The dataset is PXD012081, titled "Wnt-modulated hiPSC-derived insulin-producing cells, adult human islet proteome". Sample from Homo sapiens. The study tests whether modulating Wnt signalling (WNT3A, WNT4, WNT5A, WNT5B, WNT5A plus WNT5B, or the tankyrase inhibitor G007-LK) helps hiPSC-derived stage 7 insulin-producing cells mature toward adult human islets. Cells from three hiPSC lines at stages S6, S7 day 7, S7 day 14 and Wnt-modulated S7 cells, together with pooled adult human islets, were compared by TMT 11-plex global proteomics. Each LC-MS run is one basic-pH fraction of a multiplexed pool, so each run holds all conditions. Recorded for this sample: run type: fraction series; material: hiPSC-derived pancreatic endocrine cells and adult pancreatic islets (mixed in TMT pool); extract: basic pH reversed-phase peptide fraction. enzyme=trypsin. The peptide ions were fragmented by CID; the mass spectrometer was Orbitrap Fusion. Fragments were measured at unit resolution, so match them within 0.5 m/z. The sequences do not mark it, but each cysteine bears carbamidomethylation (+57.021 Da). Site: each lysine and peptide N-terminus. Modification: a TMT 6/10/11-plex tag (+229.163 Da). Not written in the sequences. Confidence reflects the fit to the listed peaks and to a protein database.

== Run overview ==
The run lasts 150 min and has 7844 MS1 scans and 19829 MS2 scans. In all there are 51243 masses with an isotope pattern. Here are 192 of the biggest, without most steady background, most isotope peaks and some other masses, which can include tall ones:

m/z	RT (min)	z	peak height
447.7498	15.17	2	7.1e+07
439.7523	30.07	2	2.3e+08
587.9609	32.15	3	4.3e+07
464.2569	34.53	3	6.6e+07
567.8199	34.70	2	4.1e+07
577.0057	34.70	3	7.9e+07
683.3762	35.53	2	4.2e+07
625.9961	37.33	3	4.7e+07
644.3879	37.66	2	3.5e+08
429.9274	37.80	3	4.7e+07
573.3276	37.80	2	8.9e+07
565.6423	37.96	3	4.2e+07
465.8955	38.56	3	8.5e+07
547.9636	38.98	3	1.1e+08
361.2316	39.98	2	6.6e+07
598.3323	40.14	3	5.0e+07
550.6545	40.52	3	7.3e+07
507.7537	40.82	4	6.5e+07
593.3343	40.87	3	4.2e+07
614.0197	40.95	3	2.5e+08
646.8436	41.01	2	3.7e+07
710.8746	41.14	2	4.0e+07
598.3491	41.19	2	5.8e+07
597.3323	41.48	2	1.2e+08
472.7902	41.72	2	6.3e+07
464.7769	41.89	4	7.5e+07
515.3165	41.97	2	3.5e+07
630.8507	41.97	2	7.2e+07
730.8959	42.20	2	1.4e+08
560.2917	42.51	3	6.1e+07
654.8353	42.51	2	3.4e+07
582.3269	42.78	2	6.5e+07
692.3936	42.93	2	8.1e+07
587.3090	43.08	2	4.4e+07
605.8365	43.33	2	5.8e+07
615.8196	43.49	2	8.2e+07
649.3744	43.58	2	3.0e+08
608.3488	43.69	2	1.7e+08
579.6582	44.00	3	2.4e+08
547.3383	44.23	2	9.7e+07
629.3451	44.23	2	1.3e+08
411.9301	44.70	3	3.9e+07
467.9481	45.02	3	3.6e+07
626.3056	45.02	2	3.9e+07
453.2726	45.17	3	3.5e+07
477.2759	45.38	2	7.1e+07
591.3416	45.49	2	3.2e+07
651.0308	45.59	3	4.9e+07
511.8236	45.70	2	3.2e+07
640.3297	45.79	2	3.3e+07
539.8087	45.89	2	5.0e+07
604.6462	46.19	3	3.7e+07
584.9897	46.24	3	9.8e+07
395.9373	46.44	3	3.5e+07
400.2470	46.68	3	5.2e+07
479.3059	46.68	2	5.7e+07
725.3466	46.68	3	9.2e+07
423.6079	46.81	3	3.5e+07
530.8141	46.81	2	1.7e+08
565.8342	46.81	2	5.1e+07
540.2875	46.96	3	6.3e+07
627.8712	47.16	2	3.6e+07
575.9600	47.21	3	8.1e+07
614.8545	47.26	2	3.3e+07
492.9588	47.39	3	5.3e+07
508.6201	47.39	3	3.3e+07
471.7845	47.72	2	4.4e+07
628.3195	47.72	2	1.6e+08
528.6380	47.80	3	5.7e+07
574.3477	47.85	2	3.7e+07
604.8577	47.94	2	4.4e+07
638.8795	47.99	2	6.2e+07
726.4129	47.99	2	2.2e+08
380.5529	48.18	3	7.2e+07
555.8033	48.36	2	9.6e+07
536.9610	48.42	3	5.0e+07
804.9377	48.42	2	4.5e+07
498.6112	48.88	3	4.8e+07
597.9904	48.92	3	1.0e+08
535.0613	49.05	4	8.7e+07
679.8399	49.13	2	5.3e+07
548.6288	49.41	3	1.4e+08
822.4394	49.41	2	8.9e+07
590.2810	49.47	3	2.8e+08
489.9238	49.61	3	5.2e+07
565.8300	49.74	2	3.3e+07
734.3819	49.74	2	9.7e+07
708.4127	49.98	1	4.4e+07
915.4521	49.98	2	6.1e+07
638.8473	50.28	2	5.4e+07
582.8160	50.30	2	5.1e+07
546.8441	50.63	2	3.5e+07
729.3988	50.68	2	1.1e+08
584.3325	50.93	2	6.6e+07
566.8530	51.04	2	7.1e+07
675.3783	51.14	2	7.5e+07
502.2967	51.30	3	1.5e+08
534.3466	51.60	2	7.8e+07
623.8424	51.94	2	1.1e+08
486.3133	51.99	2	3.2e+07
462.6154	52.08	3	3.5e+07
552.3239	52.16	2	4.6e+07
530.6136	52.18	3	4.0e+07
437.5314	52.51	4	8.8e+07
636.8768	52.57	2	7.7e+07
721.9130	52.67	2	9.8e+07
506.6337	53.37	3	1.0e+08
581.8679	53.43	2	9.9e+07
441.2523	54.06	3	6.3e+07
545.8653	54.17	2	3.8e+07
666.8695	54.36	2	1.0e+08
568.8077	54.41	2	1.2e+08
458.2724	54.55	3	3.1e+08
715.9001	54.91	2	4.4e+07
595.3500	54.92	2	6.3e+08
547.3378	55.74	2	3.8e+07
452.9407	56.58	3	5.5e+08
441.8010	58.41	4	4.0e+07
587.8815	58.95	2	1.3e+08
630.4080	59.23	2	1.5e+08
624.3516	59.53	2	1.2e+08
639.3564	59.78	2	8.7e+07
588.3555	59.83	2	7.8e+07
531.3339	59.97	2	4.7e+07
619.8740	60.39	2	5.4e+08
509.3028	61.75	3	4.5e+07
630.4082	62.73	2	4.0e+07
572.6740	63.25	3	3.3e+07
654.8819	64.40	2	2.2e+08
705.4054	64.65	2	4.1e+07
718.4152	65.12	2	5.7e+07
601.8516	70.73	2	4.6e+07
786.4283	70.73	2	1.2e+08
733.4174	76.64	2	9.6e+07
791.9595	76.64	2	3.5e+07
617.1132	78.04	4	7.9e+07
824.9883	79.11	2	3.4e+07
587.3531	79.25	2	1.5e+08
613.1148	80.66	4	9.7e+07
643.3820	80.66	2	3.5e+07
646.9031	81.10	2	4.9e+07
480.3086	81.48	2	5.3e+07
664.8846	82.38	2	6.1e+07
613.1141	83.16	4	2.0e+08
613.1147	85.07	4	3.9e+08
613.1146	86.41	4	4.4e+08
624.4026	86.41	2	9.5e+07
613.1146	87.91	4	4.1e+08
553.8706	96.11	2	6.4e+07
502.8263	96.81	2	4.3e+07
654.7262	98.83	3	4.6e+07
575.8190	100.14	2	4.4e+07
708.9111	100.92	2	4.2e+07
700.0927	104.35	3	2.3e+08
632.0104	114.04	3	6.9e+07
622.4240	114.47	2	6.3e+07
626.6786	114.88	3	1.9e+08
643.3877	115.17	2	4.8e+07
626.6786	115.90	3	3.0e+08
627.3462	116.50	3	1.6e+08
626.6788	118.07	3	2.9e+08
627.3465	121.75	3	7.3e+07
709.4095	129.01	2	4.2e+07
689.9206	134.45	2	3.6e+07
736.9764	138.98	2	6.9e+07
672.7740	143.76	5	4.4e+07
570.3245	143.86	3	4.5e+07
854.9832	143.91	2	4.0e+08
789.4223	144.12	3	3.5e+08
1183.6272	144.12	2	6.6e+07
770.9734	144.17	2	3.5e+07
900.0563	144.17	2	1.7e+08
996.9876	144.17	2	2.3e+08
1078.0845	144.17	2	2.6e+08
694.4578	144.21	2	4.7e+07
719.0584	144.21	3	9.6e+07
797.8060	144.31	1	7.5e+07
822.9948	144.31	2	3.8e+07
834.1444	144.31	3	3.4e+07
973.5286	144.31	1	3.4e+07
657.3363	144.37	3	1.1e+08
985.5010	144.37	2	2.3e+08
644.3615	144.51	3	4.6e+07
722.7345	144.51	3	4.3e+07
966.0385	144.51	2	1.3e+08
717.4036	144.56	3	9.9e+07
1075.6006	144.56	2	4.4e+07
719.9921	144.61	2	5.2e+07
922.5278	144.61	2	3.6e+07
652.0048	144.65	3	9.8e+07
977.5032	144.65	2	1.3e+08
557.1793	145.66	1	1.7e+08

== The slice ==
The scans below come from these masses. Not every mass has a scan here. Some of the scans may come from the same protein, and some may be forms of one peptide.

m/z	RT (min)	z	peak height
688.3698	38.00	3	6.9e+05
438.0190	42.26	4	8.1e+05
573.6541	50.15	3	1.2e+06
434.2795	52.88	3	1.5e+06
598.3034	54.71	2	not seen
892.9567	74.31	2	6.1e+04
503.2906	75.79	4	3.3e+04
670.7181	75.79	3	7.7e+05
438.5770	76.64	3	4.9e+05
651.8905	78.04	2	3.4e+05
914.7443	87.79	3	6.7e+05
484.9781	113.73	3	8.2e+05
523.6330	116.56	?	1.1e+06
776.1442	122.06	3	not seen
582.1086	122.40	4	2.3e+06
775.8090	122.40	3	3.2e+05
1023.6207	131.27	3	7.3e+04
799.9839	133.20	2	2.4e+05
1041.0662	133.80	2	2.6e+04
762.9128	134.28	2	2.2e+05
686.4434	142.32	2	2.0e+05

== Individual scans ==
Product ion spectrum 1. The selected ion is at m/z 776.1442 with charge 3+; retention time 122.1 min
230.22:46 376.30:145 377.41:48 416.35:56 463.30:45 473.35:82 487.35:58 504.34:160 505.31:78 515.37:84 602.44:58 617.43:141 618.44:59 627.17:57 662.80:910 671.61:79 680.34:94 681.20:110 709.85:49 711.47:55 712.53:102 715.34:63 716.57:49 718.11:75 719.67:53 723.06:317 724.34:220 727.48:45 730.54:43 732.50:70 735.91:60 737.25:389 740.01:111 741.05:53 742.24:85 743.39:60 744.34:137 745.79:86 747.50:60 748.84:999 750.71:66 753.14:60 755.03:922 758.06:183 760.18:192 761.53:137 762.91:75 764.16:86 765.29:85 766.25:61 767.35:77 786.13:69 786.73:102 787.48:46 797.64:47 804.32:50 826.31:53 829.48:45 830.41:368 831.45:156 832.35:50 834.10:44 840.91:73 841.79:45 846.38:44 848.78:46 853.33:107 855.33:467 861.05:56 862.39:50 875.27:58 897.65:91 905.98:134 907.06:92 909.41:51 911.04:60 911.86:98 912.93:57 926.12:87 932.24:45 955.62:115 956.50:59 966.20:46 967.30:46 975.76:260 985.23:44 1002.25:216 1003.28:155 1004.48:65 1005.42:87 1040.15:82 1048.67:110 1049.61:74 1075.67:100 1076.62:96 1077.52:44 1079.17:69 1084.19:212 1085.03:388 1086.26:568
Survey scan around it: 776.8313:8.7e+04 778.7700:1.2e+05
Identified fragments:
m/z 748.84: y9²⁺
m/z 662.80: y7²⁺
m/z 855.33: b12²⁺
m/z 737.25: b10²⁺
m/z 830.41: b6
m/z 975.76: b14²⁺
m/z 504.34: y2
m/z 831.45: b6 M+1
m/z 376.30: y1
m/z 617.43: y3
m/z 905.98: y12²⁺
m/z 955.62: y13²⁺
m/z 786.73: b11²⁺
m/z 911.86: b13²⁺
m/z 680.34: b9²⁺
m/z 1005.42: y14²⁺
m/z 515.37: b3
m/z 618.44: y3 M+1
m/z 602.44: b4
m/z 416.35: b2
m/z 377.41: y1 M+1
Sequences that fit:
1. SVVSLDGDKLVHIQK via the M+1 peak (0.99)
Protein: Fatty acid-binding protein, brain (FABP7, O15540)

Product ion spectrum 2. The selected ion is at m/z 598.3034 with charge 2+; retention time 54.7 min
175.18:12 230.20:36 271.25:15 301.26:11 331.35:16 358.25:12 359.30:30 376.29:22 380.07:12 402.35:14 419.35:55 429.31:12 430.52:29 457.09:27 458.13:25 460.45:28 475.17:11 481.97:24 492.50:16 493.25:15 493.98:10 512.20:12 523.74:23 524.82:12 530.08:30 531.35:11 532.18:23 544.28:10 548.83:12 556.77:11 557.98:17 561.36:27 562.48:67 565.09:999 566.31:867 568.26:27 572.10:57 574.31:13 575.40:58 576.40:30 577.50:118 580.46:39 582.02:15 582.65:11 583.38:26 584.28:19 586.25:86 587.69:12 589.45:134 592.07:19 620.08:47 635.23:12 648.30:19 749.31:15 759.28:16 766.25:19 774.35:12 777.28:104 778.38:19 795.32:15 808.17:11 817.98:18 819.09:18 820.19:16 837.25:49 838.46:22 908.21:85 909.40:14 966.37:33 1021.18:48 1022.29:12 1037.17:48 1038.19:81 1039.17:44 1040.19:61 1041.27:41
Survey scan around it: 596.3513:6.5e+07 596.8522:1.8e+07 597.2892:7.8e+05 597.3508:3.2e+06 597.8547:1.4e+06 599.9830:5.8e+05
Identified fragments:
m/z 589.45: prec-H2O²⁺
m/z 777.28: b5
m/z 908.21: b6
m/z 837.25: y7
m/z 530.08: y4-H2O
m/z 359.30: b1
m/z 561.36: b3
m/z 778.38: b5 M+1
m/z 909.40: b6 M+1
Sequences that fit:
1. EAMSEMLR (0.90)
Protein: ADP-ribosylation factor-like protein 13B (ARL13B, Q3SXY8)

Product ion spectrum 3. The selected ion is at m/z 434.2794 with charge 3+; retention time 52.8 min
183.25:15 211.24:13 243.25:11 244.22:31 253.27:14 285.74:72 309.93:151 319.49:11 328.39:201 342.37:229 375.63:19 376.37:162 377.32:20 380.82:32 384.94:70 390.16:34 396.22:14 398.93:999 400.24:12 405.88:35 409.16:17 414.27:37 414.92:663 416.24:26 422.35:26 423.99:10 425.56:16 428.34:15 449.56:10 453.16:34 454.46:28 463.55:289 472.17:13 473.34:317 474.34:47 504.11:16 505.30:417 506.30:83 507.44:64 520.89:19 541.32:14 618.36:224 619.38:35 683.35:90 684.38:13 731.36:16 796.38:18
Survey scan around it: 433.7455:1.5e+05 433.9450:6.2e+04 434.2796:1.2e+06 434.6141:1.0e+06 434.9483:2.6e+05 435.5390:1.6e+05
Identified fragments:
m/z 398.93: b5²⁺
m/z 505.30: y2
m/z 463.55: b6²⁺
m/z 342.37: b4²⁺
m/z 618.36: y3
m/z 376.37: y1
m/z 309.93: y3²⁺
m/z 683.35: b4
m/z 506.30: y2 M+1
m/z 285.74: b3²⁺
m/z 619.38: y3 M+1
m/z 454.46: b6-H2O²⁺
m/z 377.32: y1 M+1
m/z 684.38: b4 M+1
Sequences that fit:
1. PRSLLEK (0.25)
2. VGSPLLEK (0.20)
3. VGSLPLEK (0.15)

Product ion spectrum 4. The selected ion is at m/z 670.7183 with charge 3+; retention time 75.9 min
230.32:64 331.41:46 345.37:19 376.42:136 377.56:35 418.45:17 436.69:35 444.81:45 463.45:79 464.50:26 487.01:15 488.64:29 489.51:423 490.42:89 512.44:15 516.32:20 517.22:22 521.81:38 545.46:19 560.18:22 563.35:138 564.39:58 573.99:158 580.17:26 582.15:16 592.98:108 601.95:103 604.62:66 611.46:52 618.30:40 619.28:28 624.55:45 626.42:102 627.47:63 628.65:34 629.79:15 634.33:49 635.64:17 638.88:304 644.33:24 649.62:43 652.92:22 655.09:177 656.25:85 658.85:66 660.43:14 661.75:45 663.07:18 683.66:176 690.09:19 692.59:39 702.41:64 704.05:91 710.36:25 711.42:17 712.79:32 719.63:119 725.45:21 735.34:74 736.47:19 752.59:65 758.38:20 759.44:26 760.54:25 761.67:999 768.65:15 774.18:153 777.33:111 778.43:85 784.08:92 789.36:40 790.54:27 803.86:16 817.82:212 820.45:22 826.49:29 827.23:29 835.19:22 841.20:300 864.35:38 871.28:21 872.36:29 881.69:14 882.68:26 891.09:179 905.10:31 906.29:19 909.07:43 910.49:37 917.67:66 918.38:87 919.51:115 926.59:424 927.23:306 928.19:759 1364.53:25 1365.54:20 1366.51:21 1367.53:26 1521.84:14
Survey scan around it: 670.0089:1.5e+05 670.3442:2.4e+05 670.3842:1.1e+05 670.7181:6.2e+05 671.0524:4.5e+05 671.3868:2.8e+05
Identified fragments:
m/z 761.67: b9²⁺
m/z 489.51: y2
m/z 817.82: b10²⁺
m/z 655.09: y7²⁺
m/z 573.99: b6²⁺
m/z 376.42: y1
m/z 719.63: y8²⁺
m/z 784.08: y9²⁺
m/z 704.05: b8²⁺
m/z 490.42: y2 M+1
m/z 735.34: y4
m/z 702.41: b4
m/z 611.46: y6²⁺
m/z 331.41: b1
m/z 789.36: b5
m/z 864.35: y5
m/z 377.56: y1 M+1
m/z 736.47: y4 M+1
m/z 1521.84: b9
Sequences that fit:
1. TLEESKEMDIK (0.99)
Protein: E3 ubiquitin-protein ligase HUWE1 (HUWE1, Q7Z6Z7)

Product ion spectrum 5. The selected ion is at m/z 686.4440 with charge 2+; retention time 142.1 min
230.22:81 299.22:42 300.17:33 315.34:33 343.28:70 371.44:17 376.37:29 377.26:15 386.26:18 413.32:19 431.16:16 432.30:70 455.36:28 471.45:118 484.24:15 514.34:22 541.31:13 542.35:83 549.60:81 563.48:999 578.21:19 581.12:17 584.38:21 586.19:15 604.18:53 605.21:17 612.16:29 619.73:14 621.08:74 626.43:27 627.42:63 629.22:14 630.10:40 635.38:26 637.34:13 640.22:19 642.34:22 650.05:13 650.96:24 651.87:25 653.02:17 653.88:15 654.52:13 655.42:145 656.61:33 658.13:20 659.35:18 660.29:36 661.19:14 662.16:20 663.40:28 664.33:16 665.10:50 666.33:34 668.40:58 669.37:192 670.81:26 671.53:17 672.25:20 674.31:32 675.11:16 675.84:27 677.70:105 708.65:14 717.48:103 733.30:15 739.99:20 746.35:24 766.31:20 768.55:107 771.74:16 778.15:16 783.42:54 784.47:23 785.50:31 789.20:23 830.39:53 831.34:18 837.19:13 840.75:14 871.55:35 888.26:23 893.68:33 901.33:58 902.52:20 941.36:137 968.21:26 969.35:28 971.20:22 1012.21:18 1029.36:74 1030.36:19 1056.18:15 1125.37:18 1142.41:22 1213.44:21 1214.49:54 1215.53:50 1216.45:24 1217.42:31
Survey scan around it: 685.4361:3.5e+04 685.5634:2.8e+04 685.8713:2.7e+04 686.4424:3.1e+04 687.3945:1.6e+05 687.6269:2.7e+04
Identified fragments:
m/z 563.48: b6²⁺
m/z 655.42: b4
m/z 471.45: b2
m/z 768.55: b5
m/z 677.70: prec-H2O²⁺
m/z 717.48: y4
m/z 542.35: b3
m/z 343.28: b1
m/z 830.39: y5
m/z 656.61: b4 M+1
m/z 315.34: a1
m/z 514.34: a3
m/z 831.34: y5 M+1
Sequences that fit:
1. LQAILKPM (0.99)
Protein: Chromodomain-helicase-DNA-binding protein 7 (CHD7, Q9P2D1) (or a close relative)

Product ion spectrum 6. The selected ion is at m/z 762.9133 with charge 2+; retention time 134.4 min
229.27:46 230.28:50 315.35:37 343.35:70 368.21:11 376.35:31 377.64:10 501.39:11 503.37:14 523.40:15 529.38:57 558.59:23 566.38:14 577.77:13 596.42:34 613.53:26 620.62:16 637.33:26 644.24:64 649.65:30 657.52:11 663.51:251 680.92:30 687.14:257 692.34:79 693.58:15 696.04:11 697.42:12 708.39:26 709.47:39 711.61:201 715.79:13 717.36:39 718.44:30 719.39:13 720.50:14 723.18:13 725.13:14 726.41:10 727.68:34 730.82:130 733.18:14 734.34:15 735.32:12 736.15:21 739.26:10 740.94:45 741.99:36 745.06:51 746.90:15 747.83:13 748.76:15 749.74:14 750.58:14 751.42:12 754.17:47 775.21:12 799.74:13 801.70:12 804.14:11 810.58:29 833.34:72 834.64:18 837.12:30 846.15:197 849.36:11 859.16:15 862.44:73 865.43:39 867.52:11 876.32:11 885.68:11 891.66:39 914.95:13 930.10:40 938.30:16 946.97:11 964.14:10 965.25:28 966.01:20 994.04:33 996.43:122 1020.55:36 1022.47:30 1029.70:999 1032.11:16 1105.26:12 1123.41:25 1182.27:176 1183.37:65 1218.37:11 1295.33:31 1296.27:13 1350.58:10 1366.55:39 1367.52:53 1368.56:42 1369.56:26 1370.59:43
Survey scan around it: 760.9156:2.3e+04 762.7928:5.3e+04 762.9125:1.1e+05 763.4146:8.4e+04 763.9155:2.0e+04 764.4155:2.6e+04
Identified fragments:
m/z 663.51: y6
m/z 1182.27: y10
m/z 996.43: y9
m/z 692.34: b3
m/z 862.44: b5
m/z 833.34: y8
m/z 343.35: b1
m/z 1183.37: y10 M+1
m/z 529.38: b2
m/z 315.35: a1
m/z 1022.47: b6
m/z 1123.41: b7
Sequences that fit:
1. IWYAVCTIGGR (0.99)
Protein: Peroxisome biogenesis factor 2 (PEX2, P28328)

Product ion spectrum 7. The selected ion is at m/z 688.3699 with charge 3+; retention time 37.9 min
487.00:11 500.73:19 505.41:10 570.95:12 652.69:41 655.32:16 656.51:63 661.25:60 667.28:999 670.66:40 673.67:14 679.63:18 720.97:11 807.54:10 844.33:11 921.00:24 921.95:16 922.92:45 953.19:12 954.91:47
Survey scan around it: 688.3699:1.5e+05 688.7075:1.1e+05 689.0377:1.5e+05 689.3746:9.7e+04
Identified fragments: nothing assigned
Sequences that fit:
1. GVNTGGREPNTM[Oxidation]VEK (0.90)
Protein: Transport and Golgi organization protein 1 homolog (MIA3, Q5JRA6)

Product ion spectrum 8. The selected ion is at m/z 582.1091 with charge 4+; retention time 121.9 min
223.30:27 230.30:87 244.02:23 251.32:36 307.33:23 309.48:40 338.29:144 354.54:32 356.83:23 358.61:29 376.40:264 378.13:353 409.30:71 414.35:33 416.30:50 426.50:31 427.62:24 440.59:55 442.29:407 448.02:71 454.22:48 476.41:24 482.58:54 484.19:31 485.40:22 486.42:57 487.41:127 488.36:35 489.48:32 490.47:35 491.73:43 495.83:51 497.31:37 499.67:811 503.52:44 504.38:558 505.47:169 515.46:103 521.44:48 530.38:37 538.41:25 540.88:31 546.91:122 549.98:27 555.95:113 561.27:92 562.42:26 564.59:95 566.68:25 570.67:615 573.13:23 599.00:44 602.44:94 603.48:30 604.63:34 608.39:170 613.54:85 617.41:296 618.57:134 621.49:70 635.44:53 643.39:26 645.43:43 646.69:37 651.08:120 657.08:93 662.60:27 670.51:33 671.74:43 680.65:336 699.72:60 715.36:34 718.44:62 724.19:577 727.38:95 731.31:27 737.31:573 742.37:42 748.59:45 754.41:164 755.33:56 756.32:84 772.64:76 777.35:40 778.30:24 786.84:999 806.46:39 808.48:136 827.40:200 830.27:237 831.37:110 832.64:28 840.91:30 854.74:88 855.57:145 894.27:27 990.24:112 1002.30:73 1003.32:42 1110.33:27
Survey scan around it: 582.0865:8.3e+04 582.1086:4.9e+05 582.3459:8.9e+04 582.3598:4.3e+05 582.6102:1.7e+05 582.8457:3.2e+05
Identified fragments:
m/z 786.84: b11²⁺
m/z 499.67: y9³⁺
m/z 570.67: b12³⁺
m/z 737.31: b10²⁺
m/z 504.38: y2
m/z 442.29: y7³⁺
m/z 378.13: y4²⁺
m/z 680.65: b9²⁺
m/z 617.41: y3
m/z 376.40: y1
m/z 608.39: b13³⁺
m/z 505.47: y2 M+1
m/z 754.41: y4
m/z 618.57: y3 M+1
m/z 487.41: a3 or y2-NH3
m/z 651.08: b14³⁺
m/z 515.46: b3
m/z 602.44: b4
m/z 755.33: y4 M+1
m/z 416.30: b2
m/z 748.59: y9²⁺
m/z 715.36: b5
m/z 603.48: b4 M+1
Sequences that fit:
1. SVVSLDGDKLVHIQK (0.99)
Protein: Fatty acid-binding protein, brain (FABP7, O15540)

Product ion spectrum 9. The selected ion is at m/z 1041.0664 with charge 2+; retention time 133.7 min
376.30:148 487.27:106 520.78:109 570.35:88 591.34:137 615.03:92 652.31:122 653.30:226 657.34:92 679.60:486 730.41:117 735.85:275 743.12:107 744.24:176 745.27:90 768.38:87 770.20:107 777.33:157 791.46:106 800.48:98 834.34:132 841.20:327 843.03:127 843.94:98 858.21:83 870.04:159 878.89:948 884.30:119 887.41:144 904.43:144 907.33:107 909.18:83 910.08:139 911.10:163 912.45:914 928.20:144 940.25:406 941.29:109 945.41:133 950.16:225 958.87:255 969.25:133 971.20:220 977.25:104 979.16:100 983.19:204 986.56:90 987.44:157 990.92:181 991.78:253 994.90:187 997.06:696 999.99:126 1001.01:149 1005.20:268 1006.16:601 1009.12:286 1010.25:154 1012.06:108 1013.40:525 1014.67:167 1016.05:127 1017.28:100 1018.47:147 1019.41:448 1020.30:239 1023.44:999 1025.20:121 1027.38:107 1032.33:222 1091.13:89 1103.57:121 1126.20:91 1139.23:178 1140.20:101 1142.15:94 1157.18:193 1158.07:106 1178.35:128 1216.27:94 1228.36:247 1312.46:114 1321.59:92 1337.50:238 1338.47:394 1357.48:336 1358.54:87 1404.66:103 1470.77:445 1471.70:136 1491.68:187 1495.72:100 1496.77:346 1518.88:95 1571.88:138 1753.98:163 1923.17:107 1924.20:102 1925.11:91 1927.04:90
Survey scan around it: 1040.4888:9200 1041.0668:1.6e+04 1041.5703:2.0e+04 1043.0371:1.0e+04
Identified fragments:
m/z 940.25: b8
m/z 841.20: b7
m/z 1337.50: y12
m/z 983.19: y8
m/z 744.24: b6
m/z 870.04: y7
m/z 1312.46: b12
m/z 941.29: b8 M+1
m/z 487.27: b3
m/z 1495.72: y14
m/z 745.27: b6 M+1
Sequences that fit:
1. VGTVGTPVGTITLSCAYR (0.65)
Protein: Autophagy-related protein 13 (ATG13, O75143), if the peptide is right

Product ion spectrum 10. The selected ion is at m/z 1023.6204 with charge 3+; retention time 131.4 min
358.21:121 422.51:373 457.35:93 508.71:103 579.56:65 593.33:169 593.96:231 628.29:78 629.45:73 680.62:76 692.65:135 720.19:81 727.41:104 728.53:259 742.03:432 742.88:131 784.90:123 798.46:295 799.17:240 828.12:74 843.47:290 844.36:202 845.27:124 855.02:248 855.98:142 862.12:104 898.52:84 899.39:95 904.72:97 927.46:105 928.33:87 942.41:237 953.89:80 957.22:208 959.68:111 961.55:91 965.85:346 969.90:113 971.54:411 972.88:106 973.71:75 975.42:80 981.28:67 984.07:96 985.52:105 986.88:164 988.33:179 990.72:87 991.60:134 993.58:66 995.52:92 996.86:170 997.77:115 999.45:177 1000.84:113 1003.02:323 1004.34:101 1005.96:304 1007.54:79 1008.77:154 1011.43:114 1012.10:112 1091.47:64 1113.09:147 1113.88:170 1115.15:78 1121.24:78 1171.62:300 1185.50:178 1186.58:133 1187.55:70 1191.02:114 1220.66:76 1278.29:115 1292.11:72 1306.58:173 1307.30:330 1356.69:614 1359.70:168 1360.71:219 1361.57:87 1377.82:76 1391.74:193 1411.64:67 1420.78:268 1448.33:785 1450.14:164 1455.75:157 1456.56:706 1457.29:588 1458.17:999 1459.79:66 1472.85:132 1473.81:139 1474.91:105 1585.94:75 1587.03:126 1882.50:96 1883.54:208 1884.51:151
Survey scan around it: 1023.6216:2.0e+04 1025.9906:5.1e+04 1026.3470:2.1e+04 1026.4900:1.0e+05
Identified fragments:
m/z 742.03: b10²⁺
m/z 422.51: y5²⁺
m/z 1171.62: y17²⁺
m/z 798.46: b11²⁺
m/z 843.47: y5 or y13²⁺
m/z 855.02: b12²⁺
m/z 942.41: y15²⁺
m/z 1306.58: y20²⁺
m/z 593.33: b7²⁺
m/z 1359.70: y10
m/z 1113.09: b17²⁺
m/z 1473.81: y11 M+1
m/z 692.65: b9²⁺
m/z 1472.85: y11
m/z 358.21: b1
m/z 727.41: b5
m/z 457.35: b2
m/z 628.29: b4
m/z 1220.66: y18²⁺
m/z 680.62: y10²⁺
m/z 1585.94: y12
m/z 1292.11: b18²⁺
Sequences that fit:
1. QVGNVTKPTVIISQEGDKVVIR via the M+1 peak (0.80)
Protein: Fatty acid-binding protein, brain (FABP7, O15540), if the peptide is right

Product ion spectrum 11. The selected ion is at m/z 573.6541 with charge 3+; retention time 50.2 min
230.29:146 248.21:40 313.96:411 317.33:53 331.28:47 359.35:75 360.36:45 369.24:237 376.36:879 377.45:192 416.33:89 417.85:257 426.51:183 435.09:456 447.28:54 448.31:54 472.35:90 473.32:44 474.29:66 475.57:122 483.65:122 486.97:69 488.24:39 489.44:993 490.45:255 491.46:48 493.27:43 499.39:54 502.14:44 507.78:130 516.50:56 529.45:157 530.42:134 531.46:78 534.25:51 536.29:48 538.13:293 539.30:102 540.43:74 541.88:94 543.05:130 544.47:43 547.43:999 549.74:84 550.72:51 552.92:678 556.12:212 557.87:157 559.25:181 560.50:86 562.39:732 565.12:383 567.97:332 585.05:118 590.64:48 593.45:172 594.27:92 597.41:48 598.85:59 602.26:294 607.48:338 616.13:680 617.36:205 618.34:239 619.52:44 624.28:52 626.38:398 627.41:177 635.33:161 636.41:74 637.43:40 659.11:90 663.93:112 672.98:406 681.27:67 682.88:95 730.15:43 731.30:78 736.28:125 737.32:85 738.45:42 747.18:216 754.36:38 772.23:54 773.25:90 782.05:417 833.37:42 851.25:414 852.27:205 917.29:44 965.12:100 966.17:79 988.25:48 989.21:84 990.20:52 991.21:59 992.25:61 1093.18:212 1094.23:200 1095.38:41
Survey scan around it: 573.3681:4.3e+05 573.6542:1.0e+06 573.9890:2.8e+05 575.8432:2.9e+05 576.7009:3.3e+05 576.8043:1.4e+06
Identified fragments:
m/z 547.43: b7²⁺
m/z 489.44: y2
m/z 376.36: y1
m/z 616.13: b8²⁺
m/z 435.09: y5²⁺
m/z 851.25: b5
m/z 313.96: y3²⁺
m/z 626.38: y3
m/z 607.48: a3
m/z 567.97: prec-H2O³⁺
m/z 490.45: y2 M+1
m/z 852.27: b5 M+1
m/z 377.45: y1 M+1
m/z 426.51: b5²⁺ or y5-NH3²⁺
m/z 627.41: y3 M+1
m/z 635.33: b3
m/z 543.05: y7²⁺
m/z 736.28: b4
m/z 472.35: b2 or y2-NH3
m/z 636.41: b3 M+1
m/z 624.28: y8²⁺
m/z 331.28: a1
m/z 754.36: y4
Sequences that fit:
1. ELYTDNQHLK (0.99)
Protein: CDK5 regulatory subunit-associated protein 2 (CDK5RAP2, Q96SN8)

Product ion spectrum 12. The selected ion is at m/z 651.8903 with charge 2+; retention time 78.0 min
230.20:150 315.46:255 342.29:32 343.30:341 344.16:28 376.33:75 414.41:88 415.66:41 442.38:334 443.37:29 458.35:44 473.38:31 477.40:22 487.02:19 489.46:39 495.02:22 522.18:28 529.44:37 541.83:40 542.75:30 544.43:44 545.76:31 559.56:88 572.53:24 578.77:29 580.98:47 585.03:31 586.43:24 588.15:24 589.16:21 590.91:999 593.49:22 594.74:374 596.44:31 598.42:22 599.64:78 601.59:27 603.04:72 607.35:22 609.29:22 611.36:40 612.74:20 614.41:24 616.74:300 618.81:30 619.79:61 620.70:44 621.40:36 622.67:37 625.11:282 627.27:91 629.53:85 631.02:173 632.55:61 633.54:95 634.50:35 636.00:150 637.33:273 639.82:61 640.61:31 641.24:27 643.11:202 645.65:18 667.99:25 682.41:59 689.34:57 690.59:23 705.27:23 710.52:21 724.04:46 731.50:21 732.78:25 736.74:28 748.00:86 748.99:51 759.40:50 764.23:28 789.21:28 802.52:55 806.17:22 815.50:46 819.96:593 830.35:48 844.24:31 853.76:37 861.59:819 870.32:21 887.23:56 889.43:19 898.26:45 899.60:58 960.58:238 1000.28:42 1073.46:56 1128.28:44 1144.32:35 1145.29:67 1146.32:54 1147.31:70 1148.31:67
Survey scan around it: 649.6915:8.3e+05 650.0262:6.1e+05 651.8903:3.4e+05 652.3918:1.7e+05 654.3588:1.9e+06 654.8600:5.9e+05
Identified fragments:
m/z 861.59: y8
m/z 343.30: b1
m/z 442.38: b2
m/z 315.46: a1
m/z 960.58: y9
m/z 643.11: prec-H2O²⁺
m/z 414.41: a2
m/z 759.40: b5
m/z 544.43: y5
m/z 596.44: b4
m/z 473.38: y4
m/z 443.37: b2 M+1
Sequences that fit:
1. LVPGYAGLQR (0.99)
Protein: CMP-N-acetylneuraminate-beta-galactosamide-alpha-2,3-sialyltransferase 2 (ST3GAL2, Q16842)

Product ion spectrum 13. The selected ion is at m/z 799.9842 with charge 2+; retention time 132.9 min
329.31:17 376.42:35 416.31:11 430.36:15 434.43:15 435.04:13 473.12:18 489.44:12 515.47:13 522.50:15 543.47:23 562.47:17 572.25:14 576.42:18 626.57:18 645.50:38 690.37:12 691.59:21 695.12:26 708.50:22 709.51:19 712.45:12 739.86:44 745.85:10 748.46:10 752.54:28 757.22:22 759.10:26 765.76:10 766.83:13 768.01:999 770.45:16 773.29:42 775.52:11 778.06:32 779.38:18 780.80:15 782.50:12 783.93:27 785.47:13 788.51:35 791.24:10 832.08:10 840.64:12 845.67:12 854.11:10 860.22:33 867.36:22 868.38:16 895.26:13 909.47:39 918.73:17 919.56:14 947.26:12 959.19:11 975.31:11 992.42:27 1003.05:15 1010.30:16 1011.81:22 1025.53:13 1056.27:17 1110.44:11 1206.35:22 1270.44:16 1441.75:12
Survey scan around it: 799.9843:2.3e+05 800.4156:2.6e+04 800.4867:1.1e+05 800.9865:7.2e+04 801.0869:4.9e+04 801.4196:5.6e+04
Identified fragments:
m/z 909.47: y6
m/z 376.42: y1
m/z 543.47: b3
Sequences that fit:
1. VTIM[Oxidation]GIYSIK (0.90)
Protein: DNA replication licensing factor MCM5 (MCM5, P33992)

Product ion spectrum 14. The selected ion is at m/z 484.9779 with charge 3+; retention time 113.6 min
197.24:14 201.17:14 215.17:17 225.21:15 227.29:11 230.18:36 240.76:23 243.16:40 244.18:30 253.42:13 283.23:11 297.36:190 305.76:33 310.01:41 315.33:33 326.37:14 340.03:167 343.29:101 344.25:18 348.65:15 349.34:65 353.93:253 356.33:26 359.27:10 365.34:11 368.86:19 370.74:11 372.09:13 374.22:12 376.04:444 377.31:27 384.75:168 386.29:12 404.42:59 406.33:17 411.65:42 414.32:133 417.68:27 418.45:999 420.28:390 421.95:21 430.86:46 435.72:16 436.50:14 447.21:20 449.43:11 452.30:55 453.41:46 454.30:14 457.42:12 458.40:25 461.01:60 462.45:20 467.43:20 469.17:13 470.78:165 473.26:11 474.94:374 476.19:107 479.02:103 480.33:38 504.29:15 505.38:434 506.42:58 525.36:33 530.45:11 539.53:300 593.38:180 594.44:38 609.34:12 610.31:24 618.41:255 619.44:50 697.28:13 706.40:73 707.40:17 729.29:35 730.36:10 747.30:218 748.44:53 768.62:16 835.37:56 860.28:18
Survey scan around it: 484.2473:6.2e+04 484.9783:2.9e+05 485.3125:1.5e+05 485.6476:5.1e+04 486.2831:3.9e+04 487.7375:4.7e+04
Identified fragments:
m/z 418.45: b5²⁺
m/z 376.04: y1
m/z 505.38: y2
m/z 474.94: b6²⁺
m/z 539.53: b7²⁺
m/z 618.41: y3
m/z 353.93: b4²⁺
m/z 747.30: y4
m/z 297.36: b3²⁺
m/z 593.38: b3
m/z 343.29: b1
m/z 706.40: b4
m/z 506.42: y2 M+1
m/z 835.37: b5
m/z 452.30: a2
m/z 748.44: y4 M+1
m/z 619.44: y3 M+1
m/z 430.86: y5²⁺
m/z 594.44: b3 M+1
m/z 480.33: b2
m/z 707.40: b4 M+1
Sequences that fit:
1. IHLLELEK (0.50)
2. LHIIELEK (0.50)
Protein: InaD-like protein (PATJ, Q8NI35) (or a close relative)

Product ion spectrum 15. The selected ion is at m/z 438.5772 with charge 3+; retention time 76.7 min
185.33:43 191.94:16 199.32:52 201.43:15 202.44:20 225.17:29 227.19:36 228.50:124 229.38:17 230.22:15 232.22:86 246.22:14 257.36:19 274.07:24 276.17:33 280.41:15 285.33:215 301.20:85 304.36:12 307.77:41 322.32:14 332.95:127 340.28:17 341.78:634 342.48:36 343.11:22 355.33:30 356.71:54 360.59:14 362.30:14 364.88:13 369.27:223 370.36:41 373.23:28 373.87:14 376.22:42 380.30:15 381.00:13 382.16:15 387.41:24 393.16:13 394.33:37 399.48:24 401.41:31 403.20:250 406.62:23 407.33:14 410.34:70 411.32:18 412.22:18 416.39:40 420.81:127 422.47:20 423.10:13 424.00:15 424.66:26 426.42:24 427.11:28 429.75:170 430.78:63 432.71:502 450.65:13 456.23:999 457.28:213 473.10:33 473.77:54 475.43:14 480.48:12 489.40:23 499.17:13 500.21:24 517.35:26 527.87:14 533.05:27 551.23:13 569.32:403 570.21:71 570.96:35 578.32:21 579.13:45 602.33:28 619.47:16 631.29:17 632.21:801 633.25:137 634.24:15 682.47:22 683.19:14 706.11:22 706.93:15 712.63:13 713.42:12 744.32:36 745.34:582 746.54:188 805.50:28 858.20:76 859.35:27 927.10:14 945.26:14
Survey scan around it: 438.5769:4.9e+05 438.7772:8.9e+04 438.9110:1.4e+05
Identified fragments:
m/z 456.23: y4
m/z 632.21: b3
m/z 341.78: y6²⁺
m/z 745.34: b4
m/z 432.71: prec-H2O³⁺
m/z 569.32: y5
m/z 369.27: y3
m/z 285.33: y5²⁺
m/z 457.28: y4 M+1
m/z 429.75: b5²⁺
m/z 633.25: b3 M+1
m/z 332.95: y6-H2O²⁺
m/z 420.81: b5-H2O²⁺
m/z 228.50: y4²⁺ or y6³⁺
m/z 232.22: y2
m/z 370.36: y3 M+1
m/z 416.39: b1
m/z 373.23: b4²⁺
m/z 517.35: b2
m/z 489.40: a2
m/z 682.47: y6
Sequences that fit:
1. WTDILSHGR (0.99)
Protein: Chromodomain-helicase-DNA-binding protein 7 (CHD7, Q9P2D1)

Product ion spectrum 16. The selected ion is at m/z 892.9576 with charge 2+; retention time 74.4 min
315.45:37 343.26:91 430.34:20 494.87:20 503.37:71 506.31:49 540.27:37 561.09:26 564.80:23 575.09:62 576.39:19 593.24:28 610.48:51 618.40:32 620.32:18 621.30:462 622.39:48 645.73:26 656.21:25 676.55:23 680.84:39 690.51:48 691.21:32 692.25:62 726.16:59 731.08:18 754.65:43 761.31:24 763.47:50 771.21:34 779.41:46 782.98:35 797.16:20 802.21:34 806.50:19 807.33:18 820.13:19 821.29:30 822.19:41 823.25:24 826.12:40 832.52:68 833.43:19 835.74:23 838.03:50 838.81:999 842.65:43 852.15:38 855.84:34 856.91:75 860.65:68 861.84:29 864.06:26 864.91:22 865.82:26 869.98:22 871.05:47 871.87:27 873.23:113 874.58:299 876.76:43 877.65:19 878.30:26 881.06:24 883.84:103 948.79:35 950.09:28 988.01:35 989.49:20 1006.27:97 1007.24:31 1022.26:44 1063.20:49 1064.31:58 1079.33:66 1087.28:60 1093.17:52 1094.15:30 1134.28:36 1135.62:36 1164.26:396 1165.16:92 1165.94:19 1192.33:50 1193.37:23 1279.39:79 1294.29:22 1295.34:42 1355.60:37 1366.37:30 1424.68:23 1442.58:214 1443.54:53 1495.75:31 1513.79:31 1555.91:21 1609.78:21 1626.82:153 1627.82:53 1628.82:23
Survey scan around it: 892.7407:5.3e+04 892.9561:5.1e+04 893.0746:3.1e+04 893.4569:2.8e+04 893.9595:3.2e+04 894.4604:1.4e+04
Identified fragments:
m/z 621.30: b3
m/z 1164.26: y11
m/z 1442.58: y13 or b11
m/z 873.23: y8-H2O
m/z 883.84: prec-H2O²⁺
m/z 1006.27: y9
m/z 1165.16: y11 M+1
m/z 343.26: b1 or y3
m/z 1279.39: y12
m/z 1079.33: b8
m/z 692.25: b4
m/z 575.09: y5-H2O
m/z 506.31: b2
m/z 622.39: b3 M+1
m/z 779.41: b5
m/z 1022.26: b7
m/z 1355.60: b10
m/z 1495.75: b12-H2O
m/z 1513.79: b12
m/z 1007.24: y9 M+1
m/z 761.31: b5-H2O
Sequences that fit:
1. IYDASDQGLYSAPR (0.99)
Protein: 3-mercaptopyruvate sulfurtransferase (MPST, P25325)

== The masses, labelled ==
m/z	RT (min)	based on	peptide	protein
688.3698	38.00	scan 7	GVNTGGREPNTM[Oxidation]VEK	MIA3
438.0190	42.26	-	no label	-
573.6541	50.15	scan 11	ELYTDNQHLK	CDK5RAP2
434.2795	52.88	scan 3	PRSLLEK (only a guess)	-
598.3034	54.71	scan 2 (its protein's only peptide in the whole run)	EAMSEMLR	ARL13B (rests on one peptide)
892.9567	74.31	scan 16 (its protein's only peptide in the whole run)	IYDASDQGLYSAPR	MPST (rests on one peptide)
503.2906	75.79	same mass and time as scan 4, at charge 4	TLEESKEMDIK	HUWE1
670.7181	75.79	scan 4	TLEESKEMDIK	HUWE1
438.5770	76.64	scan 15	WTDILSHGR	CHD7
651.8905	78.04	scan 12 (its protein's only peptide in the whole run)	LVPGYAGLQR	ST3GAL2 (rests on one peptide)
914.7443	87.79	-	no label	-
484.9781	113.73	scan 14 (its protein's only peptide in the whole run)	IHLLELEK (I or L uncertain)	PATJ (or a close relative) (rests on one peptide)
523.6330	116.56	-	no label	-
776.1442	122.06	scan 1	SVVSLDGDKLVHIQK via the M+1 peak	FABP7
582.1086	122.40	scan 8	SVVSLDGDKLVHIQK	FABP7
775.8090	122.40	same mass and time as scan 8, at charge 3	SVVSLDGDKLVHIQK	FABP7
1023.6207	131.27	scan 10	QVGNVTKPTVIISQEGDKVVIR via the M+1 peak (uncertain)	FABP7, if the peptide is right
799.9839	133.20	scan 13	VTIM[Oxidation]GIYSIK	MCM5
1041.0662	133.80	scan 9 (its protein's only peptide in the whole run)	VGTVGTPVGTITLSCAYR (uncertain)	ATG13, if the peptide is right (rests on one peptide)
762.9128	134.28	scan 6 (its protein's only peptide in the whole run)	IWYAVCTIGGR	PEX2 (rests on one peptide)
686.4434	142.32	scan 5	LQAILKPM	CHD7 (or a close relative)

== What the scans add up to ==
- Scans 5 and 15: 2 peptides of Chromodomain-helicase-DNA-binding protein 7 (CHD7, Q9P2D1). These scans cover residues 1178-1185 and 1621-1629 of its 2997 residues. 1 of the peptides could also come from a close relative.